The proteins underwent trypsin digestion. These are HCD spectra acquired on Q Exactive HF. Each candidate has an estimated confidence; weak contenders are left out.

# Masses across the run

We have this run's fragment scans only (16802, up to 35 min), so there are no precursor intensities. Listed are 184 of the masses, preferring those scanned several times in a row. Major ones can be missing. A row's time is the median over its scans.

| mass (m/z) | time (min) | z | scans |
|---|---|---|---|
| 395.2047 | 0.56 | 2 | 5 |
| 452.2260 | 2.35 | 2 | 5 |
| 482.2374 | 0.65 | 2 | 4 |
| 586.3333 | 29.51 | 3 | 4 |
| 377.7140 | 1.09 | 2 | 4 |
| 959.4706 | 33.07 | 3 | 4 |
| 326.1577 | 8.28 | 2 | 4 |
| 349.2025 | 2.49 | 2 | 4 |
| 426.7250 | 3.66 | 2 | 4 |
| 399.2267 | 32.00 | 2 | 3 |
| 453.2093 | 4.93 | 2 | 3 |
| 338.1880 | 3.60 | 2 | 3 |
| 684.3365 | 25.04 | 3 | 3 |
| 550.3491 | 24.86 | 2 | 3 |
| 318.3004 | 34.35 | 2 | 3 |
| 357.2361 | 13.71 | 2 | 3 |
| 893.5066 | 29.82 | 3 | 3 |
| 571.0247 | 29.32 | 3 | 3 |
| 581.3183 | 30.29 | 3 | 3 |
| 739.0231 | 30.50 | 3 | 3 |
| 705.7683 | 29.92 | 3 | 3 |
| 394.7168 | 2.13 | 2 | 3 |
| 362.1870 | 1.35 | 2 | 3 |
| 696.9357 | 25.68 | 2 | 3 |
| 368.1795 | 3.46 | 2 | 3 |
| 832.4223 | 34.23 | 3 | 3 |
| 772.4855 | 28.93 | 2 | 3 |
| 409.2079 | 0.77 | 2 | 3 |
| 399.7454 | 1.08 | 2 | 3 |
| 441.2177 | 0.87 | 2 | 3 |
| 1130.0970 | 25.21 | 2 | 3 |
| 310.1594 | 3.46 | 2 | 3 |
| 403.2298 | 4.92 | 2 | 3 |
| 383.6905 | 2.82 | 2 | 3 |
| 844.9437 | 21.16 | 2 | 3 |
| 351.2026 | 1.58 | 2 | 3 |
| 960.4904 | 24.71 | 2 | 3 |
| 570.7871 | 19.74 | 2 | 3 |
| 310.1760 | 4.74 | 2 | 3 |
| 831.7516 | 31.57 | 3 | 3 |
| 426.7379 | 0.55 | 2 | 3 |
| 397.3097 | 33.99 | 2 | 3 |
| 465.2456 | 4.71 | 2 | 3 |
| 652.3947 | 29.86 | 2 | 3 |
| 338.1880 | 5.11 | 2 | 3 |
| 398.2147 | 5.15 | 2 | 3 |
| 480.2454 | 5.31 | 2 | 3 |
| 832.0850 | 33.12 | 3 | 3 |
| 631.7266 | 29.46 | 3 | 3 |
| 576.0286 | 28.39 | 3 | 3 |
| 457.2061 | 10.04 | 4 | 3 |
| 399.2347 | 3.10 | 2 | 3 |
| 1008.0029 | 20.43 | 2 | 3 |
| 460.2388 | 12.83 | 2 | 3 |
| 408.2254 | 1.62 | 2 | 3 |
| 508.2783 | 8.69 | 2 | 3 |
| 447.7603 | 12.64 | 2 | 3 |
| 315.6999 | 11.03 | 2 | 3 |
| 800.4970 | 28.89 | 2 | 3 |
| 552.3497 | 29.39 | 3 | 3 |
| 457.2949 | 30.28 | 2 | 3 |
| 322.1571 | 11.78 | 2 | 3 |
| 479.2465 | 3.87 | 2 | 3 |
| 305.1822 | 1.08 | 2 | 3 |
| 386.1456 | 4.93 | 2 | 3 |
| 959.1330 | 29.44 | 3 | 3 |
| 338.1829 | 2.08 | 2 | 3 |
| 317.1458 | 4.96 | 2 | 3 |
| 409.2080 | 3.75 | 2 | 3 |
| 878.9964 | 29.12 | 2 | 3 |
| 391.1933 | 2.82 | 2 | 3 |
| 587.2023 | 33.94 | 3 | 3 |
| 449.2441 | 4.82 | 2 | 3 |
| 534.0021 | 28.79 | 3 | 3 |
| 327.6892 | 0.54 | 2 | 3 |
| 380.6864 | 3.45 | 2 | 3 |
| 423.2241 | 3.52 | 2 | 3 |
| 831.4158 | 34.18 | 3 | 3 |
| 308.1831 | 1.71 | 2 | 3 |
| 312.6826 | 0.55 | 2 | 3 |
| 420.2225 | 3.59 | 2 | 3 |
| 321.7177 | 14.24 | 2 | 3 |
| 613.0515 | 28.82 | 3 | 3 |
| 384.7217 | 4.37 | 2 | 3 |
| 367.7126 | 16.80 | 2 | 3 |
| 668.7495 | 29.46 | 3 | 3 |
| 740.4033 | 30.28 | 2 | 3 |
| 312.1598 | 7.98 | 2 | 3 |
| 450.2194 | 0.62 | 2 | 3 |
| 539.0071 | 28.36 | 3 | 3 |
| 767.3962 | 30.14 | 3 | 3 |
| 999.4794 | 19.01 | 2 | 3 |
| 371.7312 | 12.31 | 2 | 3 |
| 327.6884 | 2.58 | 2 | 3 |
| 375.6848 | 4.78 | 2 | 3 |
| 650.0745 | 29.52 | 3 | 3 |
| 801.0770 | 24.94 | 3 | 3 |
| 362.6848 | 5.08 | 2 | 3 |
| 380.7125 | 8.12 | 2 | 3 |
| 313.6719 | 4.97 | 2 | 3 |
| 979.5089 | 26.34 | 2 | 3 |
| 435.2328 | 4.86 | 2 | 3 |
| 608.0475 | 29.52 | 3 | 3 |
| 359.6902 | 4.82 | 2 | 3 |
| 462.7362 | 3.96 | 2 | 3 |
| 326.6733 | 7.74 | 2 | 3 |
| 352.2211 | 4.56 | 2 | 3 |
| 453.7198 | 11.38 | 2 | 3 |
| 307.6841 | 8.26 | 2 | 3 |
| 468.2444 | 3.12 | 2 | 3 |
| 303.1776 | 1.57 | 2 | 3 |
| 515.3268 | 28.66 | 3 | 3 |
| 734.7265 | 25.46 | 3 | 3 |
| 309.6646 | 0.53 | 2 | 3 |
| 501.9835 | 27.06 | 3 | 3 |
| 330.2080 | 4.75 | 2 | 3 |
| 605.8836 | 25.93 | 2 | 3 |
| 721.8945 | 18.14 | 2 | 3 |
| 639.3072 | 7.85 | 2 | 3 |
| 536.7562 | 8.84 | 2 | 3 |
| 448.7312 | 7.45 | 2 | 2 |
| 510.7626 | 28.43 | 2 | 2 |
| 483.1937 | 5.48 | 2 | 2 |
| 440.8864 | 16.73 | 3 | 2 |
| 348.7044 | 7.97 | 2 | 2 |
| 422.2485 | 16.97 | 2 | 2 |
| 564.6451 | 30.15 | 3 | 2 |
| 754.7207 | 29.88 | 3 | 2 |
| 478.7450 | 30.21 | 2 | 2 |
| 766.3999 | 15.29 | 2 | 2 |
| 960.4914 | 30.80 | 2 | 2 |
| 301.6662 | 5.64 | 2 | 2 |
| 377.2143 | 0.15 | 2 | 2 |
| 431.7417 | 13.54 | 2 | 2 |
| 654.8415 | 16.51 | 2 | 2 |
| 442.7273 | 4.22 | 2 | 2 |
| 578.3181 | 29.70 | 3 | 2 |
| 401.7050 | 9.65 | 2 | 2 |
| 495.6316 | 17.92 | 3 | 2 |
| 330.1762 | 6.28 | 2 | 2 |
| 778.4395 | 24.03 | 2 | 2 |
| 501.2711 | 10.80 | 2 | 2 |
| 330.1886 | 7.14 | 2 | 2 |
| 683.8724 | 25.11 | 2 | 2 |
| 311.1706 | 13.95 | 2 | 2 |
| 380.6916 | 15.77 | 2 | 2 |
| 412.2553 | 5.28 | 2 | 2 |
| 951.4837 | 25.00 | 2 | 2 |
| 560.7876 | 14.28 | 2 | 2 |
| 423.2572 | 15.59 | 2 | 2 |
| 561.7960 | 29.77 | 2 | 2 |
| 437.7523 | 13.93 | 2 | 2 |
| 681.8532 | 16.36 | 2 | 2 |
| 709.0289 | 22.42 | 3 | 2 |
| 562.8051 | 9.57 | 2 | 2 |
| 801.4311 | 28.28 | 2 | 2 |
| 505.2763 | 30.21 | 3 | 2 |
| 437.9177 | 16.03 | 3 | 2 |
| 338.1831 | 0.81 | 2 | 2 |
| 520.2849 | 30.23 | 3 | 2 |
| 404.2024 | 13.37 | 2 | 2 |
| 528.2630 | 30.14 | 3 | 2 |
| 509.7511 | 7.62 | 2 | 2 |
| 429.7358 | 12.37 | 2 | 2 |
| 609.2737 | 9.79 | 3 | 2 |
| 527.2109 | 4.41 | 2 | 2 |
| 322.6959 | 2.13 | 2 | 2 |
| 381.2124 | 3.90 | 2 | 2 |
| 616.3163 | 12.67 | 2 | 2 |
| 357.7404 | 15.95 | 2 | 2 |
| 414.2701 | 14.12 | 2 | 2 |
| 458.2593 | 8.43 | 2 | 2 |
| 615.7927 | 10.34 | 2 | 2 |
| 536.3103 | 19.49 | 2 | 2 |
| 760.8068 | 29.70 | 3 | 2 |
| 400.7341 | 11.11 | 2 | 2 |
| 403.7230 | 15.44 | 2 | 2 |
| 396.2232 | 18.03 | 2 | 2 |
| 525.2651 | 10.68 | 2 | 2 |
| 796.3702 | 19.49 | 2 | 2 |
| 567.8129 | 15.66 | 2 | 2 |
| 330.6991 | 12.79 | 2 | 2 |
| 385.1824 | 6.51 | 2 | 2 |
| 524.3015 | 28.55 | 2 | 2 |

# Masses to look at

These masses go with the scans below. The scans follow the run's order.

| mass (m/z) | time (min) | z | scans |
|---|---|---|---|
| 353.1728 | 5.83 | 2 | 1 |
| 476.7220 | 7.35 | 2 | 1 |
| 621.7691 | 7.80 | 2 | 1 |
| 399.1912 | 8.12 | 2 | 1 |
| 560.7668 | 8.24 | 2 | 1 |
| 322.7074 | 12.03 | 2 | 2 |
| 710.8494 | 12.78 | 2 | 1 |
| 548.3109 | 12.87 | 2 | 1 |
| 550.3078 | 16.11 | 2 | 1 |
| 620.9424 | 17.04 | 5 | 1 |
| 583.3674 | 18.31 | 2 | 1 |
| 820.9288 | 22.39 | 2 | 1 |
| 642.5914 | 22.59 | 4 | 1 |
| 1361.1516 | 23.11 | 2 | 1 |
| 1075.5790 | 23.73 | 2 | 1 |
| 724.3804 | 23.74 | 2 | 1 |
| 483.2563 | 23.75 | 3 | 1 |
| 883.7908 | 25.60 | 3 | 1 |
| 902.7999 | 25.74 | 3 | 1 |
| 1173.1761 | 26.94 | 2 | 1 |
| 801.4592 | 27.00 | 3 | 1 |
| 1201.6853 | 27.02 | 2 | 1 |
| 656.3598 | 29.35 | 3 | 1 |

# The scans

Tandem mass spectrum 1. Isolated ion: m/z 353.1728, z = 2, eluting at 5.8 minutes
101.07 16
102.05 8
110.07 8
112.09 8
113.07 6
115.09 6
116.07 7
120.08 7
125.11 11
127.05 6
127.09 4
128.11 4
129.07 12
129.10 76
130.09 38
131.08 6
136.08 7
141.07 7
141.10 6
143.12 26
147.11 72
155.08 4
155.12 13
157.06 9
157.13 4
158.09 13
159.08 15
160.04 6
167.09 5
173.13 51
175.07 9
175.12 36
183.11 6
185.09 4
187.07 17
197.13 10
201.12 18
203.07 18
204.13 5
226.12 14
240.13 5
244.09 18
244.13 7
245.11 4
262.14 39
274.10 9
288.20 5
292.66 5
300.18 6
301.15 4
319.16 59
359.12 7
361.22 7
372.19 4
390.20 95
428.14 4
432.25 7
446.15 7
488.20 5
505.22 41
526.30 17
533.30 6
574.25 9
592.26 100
ID: LSDAGDK
Match probability: 99%
What each peak is: 101.07 = internal-AG-CO; 129.07 = internal-AG; 129.10 = y1-H2O; 130.09 = y1-NH3; 147.11 = y1; 159.08 = internal-DA-CO; 173.13 = a2; 175.07 = internal-SD-CO; 183.11 = b2-H2O; 187.07 = internal-DA; 201.12 = b2; 203.07 = internal-SD; 244.09 = internal-DAG; 244.13 = y2-H2O; 245.11 = y2-NH3; 262.14 = y2; 274.10 = internal-SDA; 301.15 = y3-H2O; 319.16 = y3; 359.12 = internal-DAGD; 372.19 = y4-H2O; 390.20 = y4; 505.22 = y5; 574.25 = y6-H2O; 592.26 = y6

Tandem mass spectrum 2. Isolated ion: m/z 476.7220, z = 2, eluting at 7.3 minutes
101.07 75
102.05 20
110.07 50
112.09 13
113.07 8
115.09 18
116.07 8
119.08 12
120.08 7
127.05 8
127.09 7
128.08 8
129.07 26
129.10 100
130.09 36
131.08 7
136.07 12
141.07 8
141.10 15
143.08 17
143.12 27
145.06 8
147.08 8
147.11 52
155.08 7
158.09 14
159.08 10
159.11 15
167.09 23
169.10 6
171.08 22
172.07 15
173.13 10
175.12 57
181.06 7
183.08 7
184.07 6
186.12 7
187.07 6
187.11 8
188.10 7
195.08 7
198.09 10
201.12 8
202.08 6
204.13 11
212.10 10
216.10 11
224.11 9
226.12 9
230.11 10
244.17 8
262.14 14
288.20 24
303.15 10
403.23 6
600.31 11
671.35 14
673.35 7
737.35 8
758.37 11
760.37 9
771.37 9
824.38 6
ID: AGSSQM[Oxidation]LDK
Match probability: 98%
What each peak is: 101.07 = a2; 129.07 = b2; 129.10 = y1-H2O; 130.09 = y1-NH3; 147.11 = y1; 188.10 = a3; 198.09 = b3-H2O; 216.10 = b3; 262.14 = y2; 673.35 = y6-CH4SO; 737.35 = y6; 760.37 = y7-CH4SO; 824.38 = y7

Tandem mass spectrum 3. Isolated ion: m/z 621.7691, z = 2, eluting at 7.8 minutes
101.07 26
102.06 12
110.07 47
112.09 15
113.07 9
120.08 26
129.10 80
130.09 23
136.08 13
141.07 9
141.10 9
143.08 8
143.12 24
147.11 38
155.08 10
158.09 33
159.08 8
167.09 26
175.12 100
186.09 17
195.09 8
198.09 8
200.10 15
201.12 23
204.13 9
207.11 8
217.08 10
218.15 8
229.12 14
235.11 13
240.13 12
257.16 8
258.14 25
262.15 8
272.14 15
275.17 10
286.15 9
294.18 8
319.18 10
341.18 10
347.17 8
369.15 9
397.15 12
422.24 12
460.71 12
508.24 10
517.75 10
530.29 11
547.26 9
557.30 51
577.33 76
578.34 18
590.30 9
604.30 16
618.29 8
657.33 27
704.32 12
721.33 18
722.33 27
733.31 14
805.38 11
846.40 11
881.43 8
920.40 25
ID: SDGHIDADEQR
Match probability: 90%
What each peak is: 101.07 = Imm-Q; 102.06 = Imm-E; 110.07 = Imm-H; 112.09 = Imm-R-NH3; 158.09 = y1-NH3; 175.12 = y1; 286.15 = y2-NH3; 369.15 = a4; 397.15 = b4; 618.29 = y5; 733.31 = y6; 846.40 = y7

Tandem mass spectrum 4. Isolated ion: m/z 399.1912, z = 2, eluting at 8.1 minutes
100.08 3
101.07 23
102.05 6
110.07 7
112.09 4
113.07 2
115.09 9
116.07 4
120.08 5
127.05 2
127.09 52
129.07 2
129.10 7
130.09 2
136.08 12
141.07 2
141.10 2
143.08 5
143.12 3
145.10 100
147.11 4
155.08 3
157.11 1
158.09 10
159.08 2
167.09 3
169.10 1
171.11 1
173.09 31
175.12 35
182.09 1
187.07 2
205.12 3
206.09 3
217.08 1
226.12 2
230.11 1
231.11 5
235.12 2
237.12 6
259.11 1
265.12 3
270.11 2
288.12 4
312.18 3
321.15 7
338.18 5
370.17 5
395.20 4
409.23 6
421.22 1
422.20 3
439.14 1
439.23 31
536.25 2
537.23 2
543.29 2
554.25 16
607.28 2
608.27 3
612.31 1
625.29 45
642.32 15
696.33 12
ID: TAADTYR
Match probability: 99%
What each peak is: 112.09 = Imm-R-NH3; 115.09 = internal-AA-CO; 136.08 = Imm-Y; 143.08 = internal-AA; 145.10 = a2; 155.08 = b2-H2O; 157.11 = y1-H2O; 158.09 = y1-NH3; 159.08 = internal-AD-CO; 173.09 = b2; 175.12 = y1; 187.07 = internal-AD; 217.08 = internal-DT; 226.12 = b3-H2O; 237.12 = internal-TY-CO; 265.12 = internal-TY; 270.11 = internal-ADT-H2O; 288.12 = internal-ADT; 321.15 = y2-NH3; 338.18 = y2; 421.22 = y3-H2O; 422.20 = y3-NH3; 439.23 = y3; 536.25 = y4-H2O; 554.25 = y4; 607.28 = y5-H2O; 608.27 = y5-NH3; 625.29 = y5; 696.33 = y6

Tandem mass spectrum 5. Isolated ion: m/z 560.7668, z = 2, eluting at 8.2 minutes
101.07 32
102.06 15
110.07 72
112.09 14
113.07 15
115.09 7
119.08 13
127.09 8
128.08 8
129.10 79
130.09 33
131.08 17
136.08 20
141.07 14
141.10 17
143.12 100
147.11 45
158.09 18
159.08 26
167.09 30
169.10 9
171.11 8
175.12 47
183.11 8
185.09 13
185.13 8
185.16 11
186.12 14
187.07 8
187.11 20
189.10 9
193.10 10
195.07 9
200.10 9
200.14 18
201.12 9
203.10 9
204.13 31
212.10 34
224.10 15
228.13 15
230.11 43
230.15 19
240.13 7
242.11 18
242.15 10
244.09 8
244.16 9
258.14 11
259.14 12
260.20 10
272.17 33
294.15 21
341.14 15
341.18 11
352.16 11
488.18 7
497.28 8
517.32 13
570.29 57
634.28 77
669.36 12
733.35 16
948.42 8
ID: GTTQVPNEM[Oxidation]K
Match probability: 99%
What each peak is: 101.07 = Imm-Q; 102.06 = Imm-E; 129.10 = y1-H2O; 130.09 = y1-NH3; 131.08 = a2; 141.07 = b2-H2O; 147.11 = y1; 159.08 = b2; 230.15 = y2-CH4SO; 242.11 = b3-H2O; 294.15 = y2; 341.14 = internal-PNE; 488.18 = internal-PNEM[Oxidation]; 570.29 = y5-CH4SO; 634.28 = y5; 669.36 = y6-CH4SO; 733.35 = y6

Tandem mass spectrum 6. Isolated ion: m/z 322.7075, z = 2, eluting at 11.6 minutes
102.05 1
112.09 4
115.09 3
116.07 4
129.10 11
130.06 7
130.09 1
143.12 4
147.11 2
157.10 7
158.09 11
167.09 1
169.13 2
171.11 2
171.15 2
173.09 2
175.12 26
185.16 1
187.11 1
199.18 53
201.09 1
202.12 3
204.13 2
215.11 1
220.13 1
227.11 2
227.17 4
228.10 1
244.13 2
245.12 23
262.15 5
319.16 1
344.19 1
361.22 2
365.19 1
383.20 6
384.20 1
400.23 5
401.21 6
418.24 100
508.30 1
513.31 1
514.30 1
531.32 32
ID: unidentified

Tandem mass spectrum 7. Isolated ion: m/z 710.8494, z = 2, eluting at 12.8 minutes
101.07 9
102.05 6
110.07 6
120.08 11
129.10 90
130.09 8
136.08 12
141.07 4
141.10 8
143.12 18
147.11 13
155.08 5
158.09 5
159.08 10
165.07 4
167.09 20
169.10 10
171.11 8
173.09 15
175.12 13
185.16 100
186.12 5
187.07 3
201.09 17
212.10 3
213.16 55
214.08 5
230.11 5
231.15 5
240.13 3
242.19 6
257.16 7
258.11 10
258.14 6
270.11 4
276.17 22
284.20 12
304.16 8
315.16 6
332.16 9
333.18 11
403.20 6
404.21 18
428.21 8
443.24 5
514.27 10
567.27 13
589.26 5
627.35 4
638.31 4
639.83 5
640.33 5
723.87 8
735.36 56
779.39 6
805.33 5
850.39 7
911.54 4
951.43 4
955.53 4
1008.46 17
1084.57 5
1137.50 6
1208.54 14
ID: LVAEGTDPAYAE[Carbamidomethyl]K
Match probability: 90%
What each peak is: 102.05 = Imm-E; 129.10 = y1-H2O; 130.09 = y1-NH3; 136.08 = Imm-Y; 141.07 = internal-GT-H2O; 141.10 = internal-PA-CO; 143.12 = internal-VA-CO; 147.11 = y1; 159.08 = internal-GT; 169.10 = internal-PA; 171.11 = internal-VA; 173.09 = internal-AE-CO; 185.16 = a2; 187.07 = internal-EG; 201.09 = internal-AE; 213.16 = b2; 230.11 = internal-AE[Carbamidomethyl]-CO; 258.11 = internal-AE[Carbamidomethyl]; 284.20 = b3; 315.16 = y2-H2O; 332.16 = internal-PAY; 333.18 = y2; 403.20 = internal-PAYA; 404.21 = y3; 567.27 = y4; 589.26 = internal-PAYAE[Carbamidomethyl]; 638.31 = y5; 735.36 = y6; 850.39 = y7; 951.43 = y8; 1008.46 = y9; 1137.50 = y10; 1208.54 = y11

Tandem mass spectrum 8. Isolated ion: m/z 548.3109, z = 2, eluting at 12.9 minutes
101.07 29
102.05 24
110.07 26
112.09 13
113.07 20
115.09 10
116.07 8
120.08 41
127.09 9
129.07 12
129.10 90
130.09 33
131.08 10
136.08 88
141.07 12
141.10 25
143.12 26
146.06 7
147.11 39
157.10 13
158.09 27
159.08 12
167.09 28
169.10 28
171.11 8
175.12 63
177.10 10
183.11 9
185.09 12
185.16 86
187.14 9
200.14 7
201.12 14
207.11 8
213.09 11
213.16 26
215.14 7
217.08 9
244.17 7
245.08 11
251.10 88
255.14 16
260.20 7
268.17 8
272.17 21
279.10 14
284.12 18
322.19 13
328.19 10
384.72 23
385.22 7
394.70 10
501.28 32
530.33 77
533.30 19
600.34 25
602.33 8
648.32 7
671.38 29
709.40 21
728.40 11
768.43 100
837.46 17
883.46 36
ID: IVDPAVTQPR
Match probability: 99%
What each peak is: 101.07 = Imm-Q; 112.09 = Imm-R-NH3; 158.09 = y1-NH3; 175.12 = y1; 185.16 = a2; 213.16 = b2; 255.14 = y2-NH3; 268.17 = internal-PAV; 272.17 = y2; 284.12 = internal-DPA; 328.19 = b3; 384.72 = y7++; 501.28 = y4; 600.34 = y5; 671.38 = y6; 768.43 = y7; 883.46 = y8

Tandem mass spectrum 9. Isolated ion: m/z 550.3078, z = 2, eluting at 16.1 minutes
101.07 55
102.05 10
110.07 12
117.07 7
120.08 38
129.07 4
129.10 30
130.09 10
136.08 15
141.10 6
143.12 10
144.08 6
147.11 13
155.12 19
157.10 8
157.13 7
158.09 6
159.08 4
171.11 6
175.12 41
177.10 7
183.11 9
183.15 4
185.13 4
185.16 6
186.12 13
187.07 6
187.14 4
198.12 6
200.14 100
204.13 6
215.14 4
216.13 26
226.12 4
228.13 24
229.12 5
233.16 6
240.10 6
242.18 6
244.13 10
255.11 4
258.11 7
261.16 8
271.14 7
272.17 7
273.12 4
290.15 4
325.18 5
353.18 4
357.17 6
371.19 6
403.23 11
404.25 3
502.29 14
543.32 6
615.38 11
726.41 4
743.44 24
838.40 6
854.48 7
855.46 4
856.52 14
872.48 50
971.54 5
ID: unknown

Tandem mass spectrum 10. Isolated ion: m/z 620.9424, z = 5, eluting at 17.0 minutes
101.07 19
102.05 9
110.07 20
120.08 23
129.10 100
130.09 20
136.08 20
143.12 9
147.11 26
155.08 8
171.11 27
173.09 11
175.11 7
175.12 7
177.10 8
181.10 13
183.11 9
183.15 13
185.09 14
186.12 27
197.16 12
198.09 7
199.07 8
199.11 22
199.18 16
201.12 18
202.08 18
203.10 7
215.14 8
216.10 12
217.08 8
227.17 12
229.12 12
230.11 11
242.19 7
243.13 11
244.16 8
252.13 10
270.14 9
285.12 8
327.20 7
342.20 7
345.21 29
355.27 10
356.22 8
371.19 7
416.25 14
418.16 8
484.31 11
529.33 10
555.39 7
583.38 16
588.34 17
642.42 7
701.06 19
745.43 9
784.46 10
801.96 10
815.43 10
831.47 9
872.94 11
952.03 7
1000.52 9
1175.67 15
ID: KILEVSNTDPTATQLEGKPLADHLLAPTK
Match probability: 99%
What each peak is: 101.07 = Imm-Q; 102.05 = Imm-E; 110.07 = Imm-H; 129.10 = y1-H2O; 130.09 = y1-NH3; 147.11 = y1; 242.19 = b2; 252.13 = internal-PTA-H2O; 270.14 = internal-PTA; 327.20 = y3-H2O; 342.20 = internal-LEV; 345.21 = y3; 355.27 = b3; 356.22 = internal-ILE; 371.19 = internal-QLE; 416.25 = y4; 418.16 = internal-SNTD; 484.31 = b4; 529.33 = y5; 555.39 = a5; 583.38 = b5; 588.34 = y11++; 642.42 = y6; 701.06 = y20+++; 745.43 = y14++; 784.46 = b7; 801.96 = y15++; 952.03 = y18++; 1000.52 = b9; 1175.67 = y11

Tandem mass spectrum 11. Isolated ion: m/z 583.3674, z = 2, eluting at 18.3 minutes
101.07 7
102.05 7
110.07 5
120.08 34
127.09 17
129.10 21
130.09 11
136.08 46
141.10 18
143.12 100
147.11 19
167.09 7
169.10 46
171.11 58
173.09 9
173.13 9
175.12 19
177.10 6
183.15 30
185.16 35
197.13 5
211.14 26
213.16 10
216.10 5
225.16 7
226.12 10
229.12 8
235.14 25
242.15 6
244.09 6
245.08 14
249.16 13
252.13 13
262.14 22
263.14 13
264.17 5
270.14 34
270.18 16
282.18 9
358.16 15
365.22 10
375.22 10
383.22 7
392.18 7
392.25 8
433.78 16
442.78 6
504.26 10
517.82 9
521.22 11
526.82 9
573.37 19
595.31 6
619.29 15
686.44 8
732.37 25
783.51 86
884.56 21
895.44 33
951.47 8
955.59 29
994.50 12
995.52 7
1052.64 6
ID: LPATPITVVVR
Match probability: 99%
What each peak is: 175.12 = y1; 183.15 = a2; 211.14 = b2; 252.13 = internal-PAT-H2O; 264.17 = b3-H2O; 270.14 = internal-PAT; 282.18 = b3; 365.22 = b4-H2O; 383.22 = b4; 392.25 = y7++; 433.78 = y8-H2O++; 442.78 = y8++; 517.82 = y10-H2O++; 526.82 = y10++; 573.37 = y5; 686.44 = y6; 783.51 = y7; 884.56 = y8; 955.59 = y9; 1052.64 = y10

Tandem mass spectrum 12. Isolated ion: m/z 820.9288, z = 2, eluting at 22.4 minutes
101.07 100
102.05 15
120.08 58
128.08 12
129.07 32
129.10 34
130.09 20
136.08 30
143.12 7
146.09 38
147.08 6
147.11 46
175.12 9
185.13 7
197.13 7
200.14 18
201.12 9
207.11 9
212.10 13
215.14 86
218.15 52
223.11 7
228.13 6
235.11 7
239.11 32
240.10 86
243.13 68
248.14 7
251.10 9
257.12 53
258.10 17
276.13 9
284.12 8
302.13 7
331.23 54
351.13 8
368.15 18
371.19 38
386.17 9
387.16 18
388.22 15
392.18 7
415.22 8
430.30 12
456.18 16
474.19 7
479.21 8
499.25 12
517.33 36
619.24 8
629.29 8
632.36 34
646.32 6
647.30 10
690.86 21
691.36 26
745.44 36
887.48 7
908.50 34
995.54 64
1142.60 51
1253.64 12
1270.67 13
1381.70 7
ID: LEQQFSYLDSVLAK
Match probability: 99%
What each peak is: 101.07 = Imm-Q; 102.05 = Imm-E; 120.08 = Imm-F; 129.10 = y1-H2O; 130.09 = y1-NH3; 136.08 = Imm-Y; 147.11 = y1; 185.13 = internal-LA; 200.14 = y2-H2O; 201.12 = y2-NH3; 207.11 = internal-FS-CO; 215.14 = a2; 218.15 = y2; 223.11 = internal-SY-CO; 235.11 = internal-FS; 243.13 = b2; 248.14 = internal-QF-CO; 251.10 = internal-SY; 257.12 = internal-QQ; 276.13 = internal-QF; 284.12 = internal-DSV-H2O; 302.13 = internal-DSV; 331.23 = y3; 371.19 = b3; 392.18 = internal-YLD; 415.22 = internal-LDSV; 430.30 = y4; 479.21 = internal-SYLD; 499.25 = b4; 517.33 = y5; 629.29 = b5-NH3; 632.36 = y6; 646.32 = b5; 690.86 = y12-H2O++; 691.36 = y12-H2O++ isotope; 745.44 = y7; 908.50 = y8; 995.54 = y9; 1142.60 = y10; 1253.64 = y11-NH3; 1270.67 = y11; 1381.70 = y12-NH3

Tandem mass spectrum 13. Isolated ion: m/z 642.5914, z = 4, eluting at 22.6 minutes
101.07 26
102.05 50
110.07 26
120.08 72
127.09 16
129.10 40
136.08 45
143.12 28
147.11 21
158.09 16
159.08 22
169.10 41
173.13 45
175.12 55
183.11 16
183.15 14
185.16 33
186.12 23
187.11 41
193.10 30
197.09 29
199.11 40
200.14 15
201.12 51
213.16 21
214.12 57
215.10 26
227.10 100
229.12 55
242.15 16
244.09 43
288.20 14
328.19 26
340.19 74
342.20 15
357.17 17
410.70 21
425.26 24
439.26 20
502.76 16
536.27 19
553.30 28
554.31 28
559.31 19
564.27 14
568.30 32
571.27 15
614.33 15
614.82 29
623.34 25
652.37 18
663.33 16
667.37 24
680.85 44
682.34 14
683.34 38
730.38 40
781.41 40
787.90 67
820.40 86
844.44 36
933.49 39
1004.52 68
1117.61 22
ID: VNPELVEVLDVDQLAIHEEHLR
Match probability: 99%
What each peak is: 101.07 = Imm-Q; 102.05 = Imm-E; 110.07 = Imm-H; 158.09 = y1-NH3; 175.12 = y1; 185.16 = internal-LV-CO; 186.12 = a2; 187.11 = internal-DV-CO; 197.09 = b2-NH3; 199.11 = internal-PE-CO; 201.12 = internal-VE-CO; 213.16 = internal-LV; 214.12 = b2; 215.10 = internal-DV; 227.10 = internal-PE; 229.12 = internal-VE; 242.15 = internal-QL; 244.09 = internal-DQ; 288.20 = y2; 328.19 = internal-VEV; 340.19 = internal-PEL; 342.20 = internal-ELV; 357.17 = internal-DQL; 410.70 = y6++; 425.26 = y3; 502.76 = y8++; 536.27 = b5-NH3; 553.30 = b5; 554.31 = y4; 559.31 = y9++; 568.30 = internal-PELVE; 614.33 = y10-H2O++; 614.82 = y10-NH3++; 623.34 = y10++; 652.37 = b6; 667.37 = internal-PELVEV; 680.85 = y11++; 683.34 = y5; 730.38 = y12++; 781.41 = b7; 787.90 = y13++; 820.40 = y6; 844.44 = y14++; 933.49 = y7; 1004.52 = y8; 1117.61 = y9

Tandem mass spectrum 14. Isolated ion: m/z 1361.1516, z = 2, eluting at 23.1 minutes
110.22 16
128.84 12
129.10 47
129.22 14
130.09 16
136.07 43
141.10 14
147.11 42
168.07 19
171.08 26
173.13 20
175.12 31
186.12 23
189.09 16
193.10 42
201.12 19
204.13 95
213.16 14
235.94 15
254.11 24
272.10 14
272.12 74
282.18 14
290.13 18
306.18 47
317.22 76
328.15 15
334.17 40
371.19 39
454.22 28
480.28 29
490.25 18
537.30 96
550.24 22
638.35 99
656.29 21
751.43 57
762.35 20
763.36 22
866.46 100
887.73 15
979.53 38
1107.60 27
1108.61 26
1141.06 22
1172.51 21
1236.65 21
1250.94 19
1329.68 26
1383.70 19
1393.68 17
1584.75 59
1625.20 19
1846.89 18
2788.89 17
ID: TSTVTSNANNFSNFEQIDLTGYIGK
Match probability: 99%
What each peak is: 129.10 = y1-H2O; 130.09 = y1-NH3; 136.07 = Imm-Y; 147.11 = y1; 171.08 = b2-H2O; 173.13 = internal-TV-CO; 186.12 = y2-H2O; 189.09 = b2; 201.12 = internal-TV; 204.13 = y2; 272.12 = b3-H2O; 290.13 = b3; 317.22 = y3; 334.17 = internal-GYI; 371.19 = b4-H2O; 480.28 = y4; 490.25 = b5; 537.30 = y5; 638.35 = y6; 751.43 = y7; 762.35 = b8; 866.46 = y8; 979.53 = y9; 1107.60 = y10; 1236.65 = y11; 1383.70 = y12; 1584.75 = y14

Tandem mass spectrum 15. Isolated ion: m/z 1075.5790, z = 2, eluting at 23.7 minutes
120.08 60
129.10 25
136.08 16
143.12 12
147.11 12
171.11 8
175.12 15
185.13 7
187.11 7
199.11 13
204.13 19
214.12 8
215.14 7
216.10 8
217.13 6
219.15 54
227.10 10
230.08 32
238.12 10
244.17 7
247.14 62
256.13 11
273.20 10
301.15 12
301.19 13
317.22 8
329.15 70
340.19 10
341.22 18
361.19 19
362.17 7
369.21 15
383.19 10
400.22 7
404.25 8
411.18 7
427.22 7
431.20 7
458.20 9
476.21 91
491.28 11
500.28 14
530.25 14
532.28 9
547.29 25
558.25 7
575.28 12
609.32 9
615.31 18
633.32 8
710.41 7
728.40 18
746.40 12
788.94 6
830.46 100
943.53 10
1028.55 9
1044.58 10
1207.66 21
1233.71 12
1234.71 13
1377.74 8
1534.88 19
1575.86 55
ID: FVNDVPTGIYTIPEISSIGK
Match probability: 90%
What each peak is: 120.08 = Imm-F; 129.10 = y1-H2O; 136.08 = Imm-Y; 143.12 = internal-GI-CO; 147.11 = y1; 171.11 = internal-GI; 187.11 = y2-NH3; 199.11 = internal-PT; 204.13 = y2; 214.12 = internal-VN; 215.14 = internal-TI; 219.15 = a2; 227.10 = internal-PE; 230.08 = internal-ND; 238.12 = internal-PTG-H2O; 247.14 = b2; 256.13 = internal-PTG; 317.22 = y3; 329.15 = internal-VND; 340.19 = internal-IPE; 361.19 = b3; 369.21 = internal-PTGI; 404.25 = y4; 427.22 = internal-PEIS; 458.20 = b4-H2O; 476.21 = b4; 491.28 = y5; 532.28 = internal-PTGIY; 547.29 = a5; 558.25 = b5-NH3; 575.28 = b5; 633.32 = internal-PTGIYT; 830.46 = y8; 943.53 = y9; 1044.58 = y10; 1207.66 = y11; 1377.74 = y13; 1575.86 = y15

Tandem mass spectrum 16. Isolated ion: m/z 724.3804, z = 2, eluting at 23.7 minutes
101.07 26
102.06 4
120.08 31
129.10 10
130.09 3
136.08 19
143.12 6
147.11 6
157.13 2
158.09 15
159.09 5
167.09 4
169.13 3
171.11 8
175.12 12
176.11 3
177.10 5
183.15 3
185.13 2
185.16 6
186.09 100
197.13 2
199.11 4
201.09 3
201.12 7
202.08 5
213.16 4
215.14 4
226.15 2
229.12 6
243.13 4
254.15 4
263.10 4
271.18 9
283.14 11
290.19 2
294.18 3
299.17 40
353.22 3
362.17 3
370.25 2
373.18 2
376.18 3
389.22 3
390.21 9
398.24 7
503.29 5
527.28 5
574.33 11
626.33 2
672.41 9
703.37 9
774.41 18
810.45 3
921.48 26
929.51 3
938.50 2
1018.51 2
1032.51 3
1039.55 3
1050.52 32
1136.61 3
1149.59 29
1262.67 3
ID: [Carbamidomethyl]-AGIVEFAEALSQR
Match probability: 75%
What each peak is: 101.07 = a1; 102.06 = Imm-E; 120.08 = Imm-F; 143.12 = internal-GI-CO; 157.13 = internal-AL-CO; 158.09 = a2; 171.11 = internal-GI; 175.12 = y1; 185.13 = internal-AL; 185.16 = internal-IV-CO; 186.09 = b2; 201.09 = internal-AE; 201.12 = internal-LS; 213.16 = internal-IV; 229.12 = internal-VE; 271.18 = a3; 299.17 = b3; 370.25 = a4; 373.18 = y3-NH3; 376.18 = internal-VEF; 390.21 = y3; 398.24 = b4; 503.29 = y4; 527.28 = b5; 574.33 = y5; 703.37 = y6; 774.41 = y7; 921.48 = y8; 1032.51 = y9-H2O; 1050.52 = y9; 1149.59 = y10; 1262.67 = y11

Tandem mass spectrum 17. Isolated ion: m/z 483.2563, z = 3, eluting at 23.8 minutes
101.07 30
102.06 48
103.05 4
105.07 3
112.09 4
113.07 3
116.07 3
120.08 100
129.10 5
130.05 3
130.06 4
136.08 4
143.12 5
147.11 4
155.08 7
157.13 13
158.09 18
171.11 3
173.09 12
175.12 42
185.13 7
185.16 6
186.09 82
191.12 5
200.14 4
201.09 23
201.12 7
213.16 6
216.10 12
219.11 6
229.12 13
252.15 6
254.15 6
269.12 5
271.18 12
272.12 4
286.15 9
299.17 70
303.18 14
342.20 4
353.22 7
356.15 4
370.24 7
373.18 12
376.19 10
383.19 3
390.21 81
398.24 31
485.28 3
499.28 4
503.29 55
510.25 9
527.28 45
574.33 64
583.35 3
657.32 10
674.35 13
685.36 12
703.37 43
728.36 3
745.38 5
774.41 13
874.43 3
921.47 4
ID: [Carbamidomethyl]-AGIVEFAEALSQR
Match probability: 75%
What each peak is: 101.07 = a1; 102.06 = Imm-E; 112.09 = Imm-R-NH3; 120.08 = Imm-F; 143.12 = internal-GI-CO; 157.13 = internal-AL-CO; 158.09 = a2; 171.11 = internal-GI; 173.09 = internal-AE-CO; 175.12 = y1; 185.13 = internal-AL; 185.16 = internal-IV-CO; 186.09 = b2; 191.12 = internal-FA-CO; 201.09 = internal-AE; 201.12 = internal-LS; 213.16 = internal-IV; 216.10 = internal-SQ; 219.11 = internal-FA; 229.12 = internal-VE; 252.15 = y4++; 271.18 = a3; 272.12 = internal-AEA; 286.15 = y2-NH3; 299.17 = b3; 303.18 = y2; 342.20 = internal-IVE; 370.24 = a4; 373.18 = y3-NH3; 376.19 = internal-VEF; 390.21 = y3; 398.24 = b4; 485.28 = y4-H2O; 499.28 = a5; 503.29 = y4; 527.28 = b5; 574.33 = y5; 674.35 = b6; 685.36 = y6-H2O; 703.37 = y6; 745.38 = b7; 774.41 = y7; 874.43 = b8; 921.47 = y8

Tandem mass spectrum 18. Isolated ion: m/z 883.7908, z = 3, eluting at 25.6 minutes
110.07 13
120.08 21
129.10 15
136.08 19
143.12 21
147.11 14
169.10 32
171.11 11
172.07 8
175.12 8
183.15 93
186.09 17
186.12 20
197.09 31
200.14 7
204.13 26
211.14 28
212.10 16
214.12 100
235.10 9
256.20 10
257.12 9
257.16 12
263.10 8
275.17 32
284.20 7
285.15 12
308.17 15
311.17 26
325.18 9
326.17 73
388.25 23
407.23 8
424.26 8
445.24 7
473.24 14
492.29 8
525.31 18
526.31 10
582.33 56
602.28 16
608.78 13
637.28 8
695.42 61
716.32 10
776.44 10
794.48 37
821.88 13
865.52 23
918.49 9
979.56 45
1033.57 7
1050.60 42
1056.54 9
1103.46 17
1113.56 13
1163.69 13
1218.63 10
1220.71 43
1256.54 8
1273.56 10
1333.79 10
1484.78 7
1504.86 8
ID: VNPIDFENSEGNLGLANAVLGHLAGK
Match probability: 99%
What each peak is: 110.07 = Imm-H; 120.08 = Imm-F; 129.10 = y1-H2O; 143.12 = internal-LG-CO; 147.11 = y1; 171.11 = internal-LG; 172.07 = internal-GN; 183.15 = internal-PI-CO; 186.09 = internal-AN; 186.12 = a2; 197.09 = b2-NH3; 204.13 = y2; 211.14 = internal-PI; 212.10 = internal-NP; 214.12 = b2; 235.10 = internal-DF-CO; 257.12 = internal-ANA; 257.16 = y3-H2O; 263.10 = internal-DF; 275.17 = y3; 284.20 = internal-LGL; 285.15 = internal-GNL; 308.17 = internal-LGH; 311.17 = b3; 325.18 = internal-NPI; 326.17 = internal-PID; 388.25 = y4; 407.23 = b4-NH3; 424.26 = b4; 473.24 = internal-PIDF; 525.31 = y5; 582.33 = y6; 602.28 = internal-PIDFE; 695.42 = y7; 716.32 = internal-PIDFEN; 794.48 = y8; 865.52 = y9; 979.56 = y10; 1033.57 = y11-NH3; 1050.60 = y11; 1113.56 = y22++; 1163.69 = y12; 1218.63 = y24++; 1220.71 = y13; 1333.79 = y14; 1504.86 = y16

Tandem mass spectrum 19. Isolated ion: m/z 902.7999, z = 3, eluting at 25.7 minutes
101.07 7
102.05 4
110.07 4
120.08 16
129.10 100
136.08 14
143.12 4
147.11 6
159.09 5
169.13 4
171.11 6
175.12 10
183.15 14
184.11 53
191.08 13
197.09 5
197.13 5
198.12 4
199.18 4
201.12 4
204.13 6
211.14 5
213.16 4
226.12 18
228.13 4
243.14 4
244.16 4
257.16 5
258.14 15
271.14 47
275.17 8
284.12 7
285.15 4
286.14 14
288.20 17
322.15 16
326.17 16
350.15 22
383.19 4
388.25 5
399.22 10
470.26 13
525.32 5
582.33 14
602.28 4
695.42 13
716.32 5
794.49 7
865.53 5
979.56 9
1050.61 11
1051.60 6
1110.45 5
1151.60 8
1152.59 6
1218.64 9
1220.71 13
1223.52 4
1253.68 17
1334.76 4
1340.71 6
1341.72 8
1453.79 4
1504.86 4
Against scan 18, the neutral mass is about 57.03 Da heavier. The peaks in common include that scan's y7, y8, y9, y10, y11, y13, y16 and y24++. Shifted by that mass: that scan's b2 to 271.14.
ID: [Carbamidomethyl]-VNPIDFENSEGNLGLANAVLGHLAGK
Match probability: 70%
What each peak is: 102.05 = Imm-E; 110.07 = Imm-H; 120.08 = Imm-F; 129.10 = a1; 143.12 = internal-LG-CO; 147.11 = y1; 171.11 = internal-LG; 183.15 = internal-PI-CO; 204.13 = y2; 211.14 = internal-PI; 213.16 = internal-VL; 228.13 = internal-NL; 243.14 = a2; 257.16 = y3-H2O; 258.14 = y3-NH3; 271.14 = b2; 275.17 = y3; 285.15 = internal-GNL; 326.17 = internal-PID; 388.25 = y4; 525.32 = y5; 582.33 = y6; 602.28 = internal-PIDFE; 695.42 = y7; 794.49 = y8; 865.53 = y9; 979.56 = y10; 1050.61 = y11; 1218.64 = y24++; 1220.71 = y13; 1504.86 = y16

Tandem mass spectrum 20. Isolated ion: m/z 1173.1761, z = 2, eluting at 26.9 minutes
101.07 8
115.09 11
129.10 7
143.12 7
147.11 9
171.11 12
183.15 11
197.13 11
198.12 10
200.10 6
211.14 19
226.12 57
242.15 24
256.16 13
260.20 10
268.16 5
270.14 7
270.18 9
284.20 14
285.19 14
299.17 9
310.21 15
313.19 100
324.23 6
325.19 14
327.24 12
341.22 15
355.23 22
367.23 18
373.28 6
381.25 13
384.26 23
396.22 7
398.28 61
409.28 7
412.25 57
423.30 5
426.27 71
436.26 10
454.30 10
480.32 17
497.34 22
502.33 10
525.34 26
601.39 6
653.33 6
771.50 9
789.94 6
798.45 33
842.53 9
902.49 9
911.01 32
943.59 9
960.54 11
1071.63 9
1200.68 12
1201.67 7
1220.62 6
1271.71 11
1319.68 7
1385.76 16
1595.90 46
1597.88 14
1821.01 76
ID: AALGIVPQPLNAEQTAGLVELLK
Match probability: 99%
What each peak is: 101.07 = Imm-Q; 115.09 = a2; 129.10 = y1-H2O; 143.12 = internal-LG-CO; 147.11 = y1; 171.11 = internal-LG; 183.15 = internal-PL-CO; 197.13 = internal-VP; 198.12 = internal-PQ-CO; 211.14 = internal-PL; 226.12 = internal-PQ; 242.15 = internal-ALG; 256.16 = b3; 260.20 = y2; 270.18 = internal-GIV; 284.20 = internal-LGI; 285.19 = a4; 299.17 = internal-LNA; 310.21 = internal-IVP; 313.19 = b4; 325.19 = internal-VPQ; 341.22 = internal-AGLV; 355.23 = internal-ALGI; 367.23 = internal-GIVP; 373.28 = y3; 396.22 = internal-PLNA; 398.28 = a5; 426.27 = b5; 436.26 = internal-PQPL; 497.34 = a6; 502.33 = y4; 525.34 = b6; 601.39 = y5; 653.33 = internal-PLNAEQ; 771.50 = y7; 789.94 = y15-NH3++; 798.45 = y15++; 842.53 = y8; 902.49 = y17-NH3++; 911.01 = y17++; 943.59 = y9; 960.54 = y18++; 1071.63 = y10; 1200.68 = y11; 1271.71 = y12; 1385.76 = y13; 1595.90 = y15; 1821.01 = y17

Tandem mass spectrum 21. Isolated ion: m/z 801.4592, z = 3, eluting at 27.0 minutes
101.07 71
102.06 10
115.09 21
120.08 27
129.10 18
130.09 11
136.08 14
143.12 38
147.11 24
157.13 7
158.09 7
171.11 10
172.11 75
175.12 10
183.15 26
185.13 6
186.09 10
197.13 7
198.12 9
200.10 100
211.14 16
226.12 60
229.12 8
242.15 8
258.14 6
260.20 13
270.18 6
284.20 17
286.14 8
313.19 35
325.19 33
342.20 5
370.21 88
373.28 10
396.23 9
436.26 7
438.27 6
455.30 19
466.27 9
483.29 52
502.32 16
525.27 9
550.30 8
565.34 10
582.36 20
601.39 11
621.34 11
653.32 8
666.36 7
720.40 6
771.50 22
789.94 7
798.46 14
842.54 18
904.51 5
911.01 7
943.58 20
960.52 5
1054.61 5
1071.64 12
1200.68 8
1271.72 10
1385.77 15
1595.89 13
Against scan 20, this peptide measures about 57.02 Da heavier. Recurring here: that scan's y9, y10, y11, y12, y13, y15, y15++ and y17++. Moved by the same mass: that scan's b3 to 313.19, b4 to 370.21, b5 to 483.29, b6 to 582.36.
ID: [Carbamidomethyl]-AALGIVPQPLNAEQTAGLVELLK
Match probability: 70%
What each peak is: 101.07 = a1; 102.06 = Imm-E; 129.10 = y1-H2O; 130.09 = y1-NH3; 143.12 = internal-LG-CO; 147.11 = y1; 157.13 = internal-AL-CO; 158.09 = internal-NA-CO; 171.11 = internal-LG; 172.11 = a2; 183.15 = internal-PL-CO; 185.13 = internal-AL; 186.09 = internal-NA; 197.13 = internal-VP; 198.12 = internal-PQ-CO; 200.10 = b2; 211.14 = internal-PL; 226.12 = internal-PQ; 229.12 = internal-VE; 242.15 = internal-ALG; 260.20 = y2; 270.18 = internal-GIV; 284.20 = internal-LGI; 313.19 = b3; 325.19 = internal-VPQ; 342.20 = internal-LVE; 370.21 = b4; 373.28 = y3; 396.23 = internal-PLNA; 436.26 = internal-PQPL; 438.27 = internal-IVPQ; 455.30 = a5; 483.29 = b5; 502.32 = y4; 525.27 = internal-PLNAE; 550.30 = internal-PQPLN; 582.36 = b6; 601.39 = y5; 621.34 = internal-PQPLNA; 771.50 = y7; 789.94 = y15-NH3++; 798.46 = y15++; 842.54 = y8; 911.01 = y17++; 943.58 = y9; 1054.61 = y10-NH3; 1071.64 = y10; 1200.68 = y11; 1271.72 = y12; 1385.77 = y13; 1595.89 = y15

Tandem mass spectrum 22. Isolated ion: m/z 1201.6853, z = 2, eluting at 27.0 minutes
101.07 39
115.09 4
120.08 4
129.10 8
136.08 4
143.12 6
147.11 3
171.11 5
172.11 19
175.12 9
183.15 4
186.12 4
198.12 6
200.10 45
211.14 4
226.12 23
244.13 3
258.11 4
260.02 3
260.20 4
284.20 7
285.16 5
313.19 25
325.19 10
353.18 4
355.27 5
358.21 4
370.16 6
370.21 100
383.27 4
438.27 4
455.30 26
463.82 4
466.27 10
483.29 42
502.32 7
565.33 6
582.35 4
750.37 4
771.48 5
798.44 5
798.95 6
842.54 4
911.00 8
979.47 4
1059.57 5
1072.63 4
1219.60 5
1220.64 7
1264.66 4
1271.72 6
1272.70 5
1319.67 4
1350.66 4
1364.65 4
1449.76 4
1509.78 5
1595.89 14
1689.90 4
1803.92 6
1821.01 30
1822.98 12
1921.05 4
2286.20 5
Against scan 20, this peptide measures about 57.02 Da heavier. Recurring here: scan 20's y2, y4, y8, y12, y15, y15++, y17 and y17++. Shifted by that mass: scan 20's b3 to 313.19, b4 to 370.21, b5 to 483.29, b6 to 582.35.
ID: [Carbamidomethyl]-AALGIVPQPLNAEQTAGLVELLK
Match probability: 70%
What each peak is: 101.07 = a1; 129.10 = y1-H2O; 143.12 = internal-LG-CO; 147.11 = y1; 171.11 = internal-LG; 172.11 = a2; 183.15 = internal-PL-CO; 198.12 = internal-PQ-CO; 200.10 = b2; 211.14 = internal-PL; 226.12 = internal-PQ; 258.11 = internal-EQ; 260.20 = y2; 284.20 = internal-LGI; 313.19 = b3; 325.19 = internal-VPQ; 355.27 = y3-H2O; 370.21 = b4; 383.27 = internal-LGIV; 438.27 = internal-IVPQ; 455.30 = a5; 483.29 = b5; 502.32 = y4; 582.35 = b6; 798.44 = y15++; 798.95 = y15++ isotope; 842.54 = y8; 911.00 = y17++; 1271.72 = y12; 1595.89 = y15; 1821.01 = y17

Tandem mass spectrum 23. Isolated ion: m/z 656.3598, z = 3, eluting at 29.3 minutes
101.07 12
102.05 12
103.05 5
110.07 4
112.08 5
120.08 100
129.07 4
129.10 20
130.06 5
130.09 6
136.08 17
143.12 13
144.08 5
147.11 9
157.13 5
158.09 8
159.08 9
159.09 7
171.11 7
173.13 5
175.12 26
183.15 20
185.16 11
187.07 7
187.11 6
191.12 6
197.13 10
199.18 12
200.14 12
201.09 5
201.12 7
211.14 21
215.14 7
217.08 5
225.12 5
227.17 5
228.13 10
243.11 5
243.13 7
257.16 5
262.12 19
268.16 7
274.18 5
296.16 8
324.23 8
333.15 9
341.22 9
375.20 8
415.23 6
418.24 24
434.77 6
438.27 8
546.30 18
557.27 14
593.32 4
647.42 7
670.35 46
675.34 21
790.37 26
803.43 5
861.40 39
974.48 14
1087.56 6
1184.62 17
ID: [Gln->pyro-Glu]-QLAFNLLPLLADEQGSVR
Match probability: 50%
Competing matches: [Gln->pyro-Glu]-QLAFNLLPLIADEQGSVR (50%)
What each peak is, assuming the first: 101.07 = Imm-Q; 102.05 = Imm-E; 120.08 = Imm-F; 158.09 = y1-NH3; 159.08 = internal-AD-CO; 175.12 = y1; 183.15 = internal-LP-CO; 187.07 = internal-AD; 187.11 = internal-SV; 197.13 = a2; 199.18 = internal-LL-CO; 200.14 = internal-NL-CO; 211.14 = internal-LP; 225.12 = b2; 227.17 = internal-LL; 228.13 = internal-NL; 257.16 = y2-NH3; 262.12 = internal-FN; 268.16 = a3; 274.18 = y2; 296.16 = b3; 324.23 = internal-LLP; 333.15 = internal-AFN; 341.22 = internal-NLL; 375.20 = internal-FNL; 418.24 = y4; 438.27 = internal-NLLP; 546.30 = y5; 557.27 = b5; 670.35 = b6; 675.34 = y6; 790.37 = y7; 861.40 = y8; 974.48 = y9; 1087.56 = y10; 1184.62 = y11

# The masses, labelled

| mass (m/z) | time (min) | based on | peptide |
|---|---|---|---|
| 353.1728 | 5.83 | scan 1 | LSDAGDK |
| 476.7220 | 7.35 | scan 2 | AGSSQM[Oxidation]LDK |
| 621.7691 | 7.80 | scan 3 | SDGHIDADEQR |
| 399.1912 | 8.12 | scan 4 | TAADTYR |
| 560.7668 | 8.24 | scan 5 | GTTQVPNEM[Oxidation]K |
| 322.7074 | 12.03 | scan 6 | unlabelled |
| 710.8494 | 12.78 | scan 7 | LVAEGTDPAYAE[Carbamidomethyl]K |
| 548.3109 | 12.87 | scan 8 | IVDPAVTQPR |
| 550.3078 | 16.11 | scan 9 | unlabelled |
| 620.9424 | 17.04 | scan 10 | KILEVSNTDPTATQLEGKPLADHLLAPTK |
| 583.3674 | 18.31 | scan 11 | LPATPITVVVR |
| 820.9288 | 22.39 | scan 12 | LEQQFSYLDSVLAK |
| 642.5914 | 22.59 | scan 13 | VNPELVEVLDVDQLAIHEEHLR |
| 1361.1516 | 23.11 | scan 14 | TSTVTSNANNFSNFEQIDLTGYIGK |
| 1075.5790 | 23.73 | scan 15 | FVNDVPTGIYTIPEISSIGK |
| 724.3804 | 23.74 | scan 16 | [Carbamidomethyl]-AGIVEFAEALSQR (uncertain) |
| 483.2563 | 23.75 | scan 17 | [Carbamidomethyl]-AGIVEFAEALSQR (uncertain) |
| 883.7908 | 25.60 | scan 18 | VNPIDFENSEGNLGLANAVLGHLAGK |
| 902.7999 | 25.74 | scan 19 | [Carbamidomethyl]-VNPIDFENSEGNLGLANAVLGHLAGK (uncertain) |
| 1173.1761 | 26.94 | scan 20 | AALGIVPQPLNAEQTAGLVELLK |
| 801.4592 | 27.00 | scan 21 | [Carbamidomethyl]-AALGIVPQPLNAEQTAGLVELLK (uncertain) |
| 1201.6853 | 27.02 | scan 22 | [Carbamidomethyl]-AALGIVPQPLNAEQTAGLVELLK (uncertain) |
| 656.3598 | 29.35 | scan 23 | [Gln->pyro-Glu]-QLAFNLLPLLADEQGSVR (I or L uncertain) |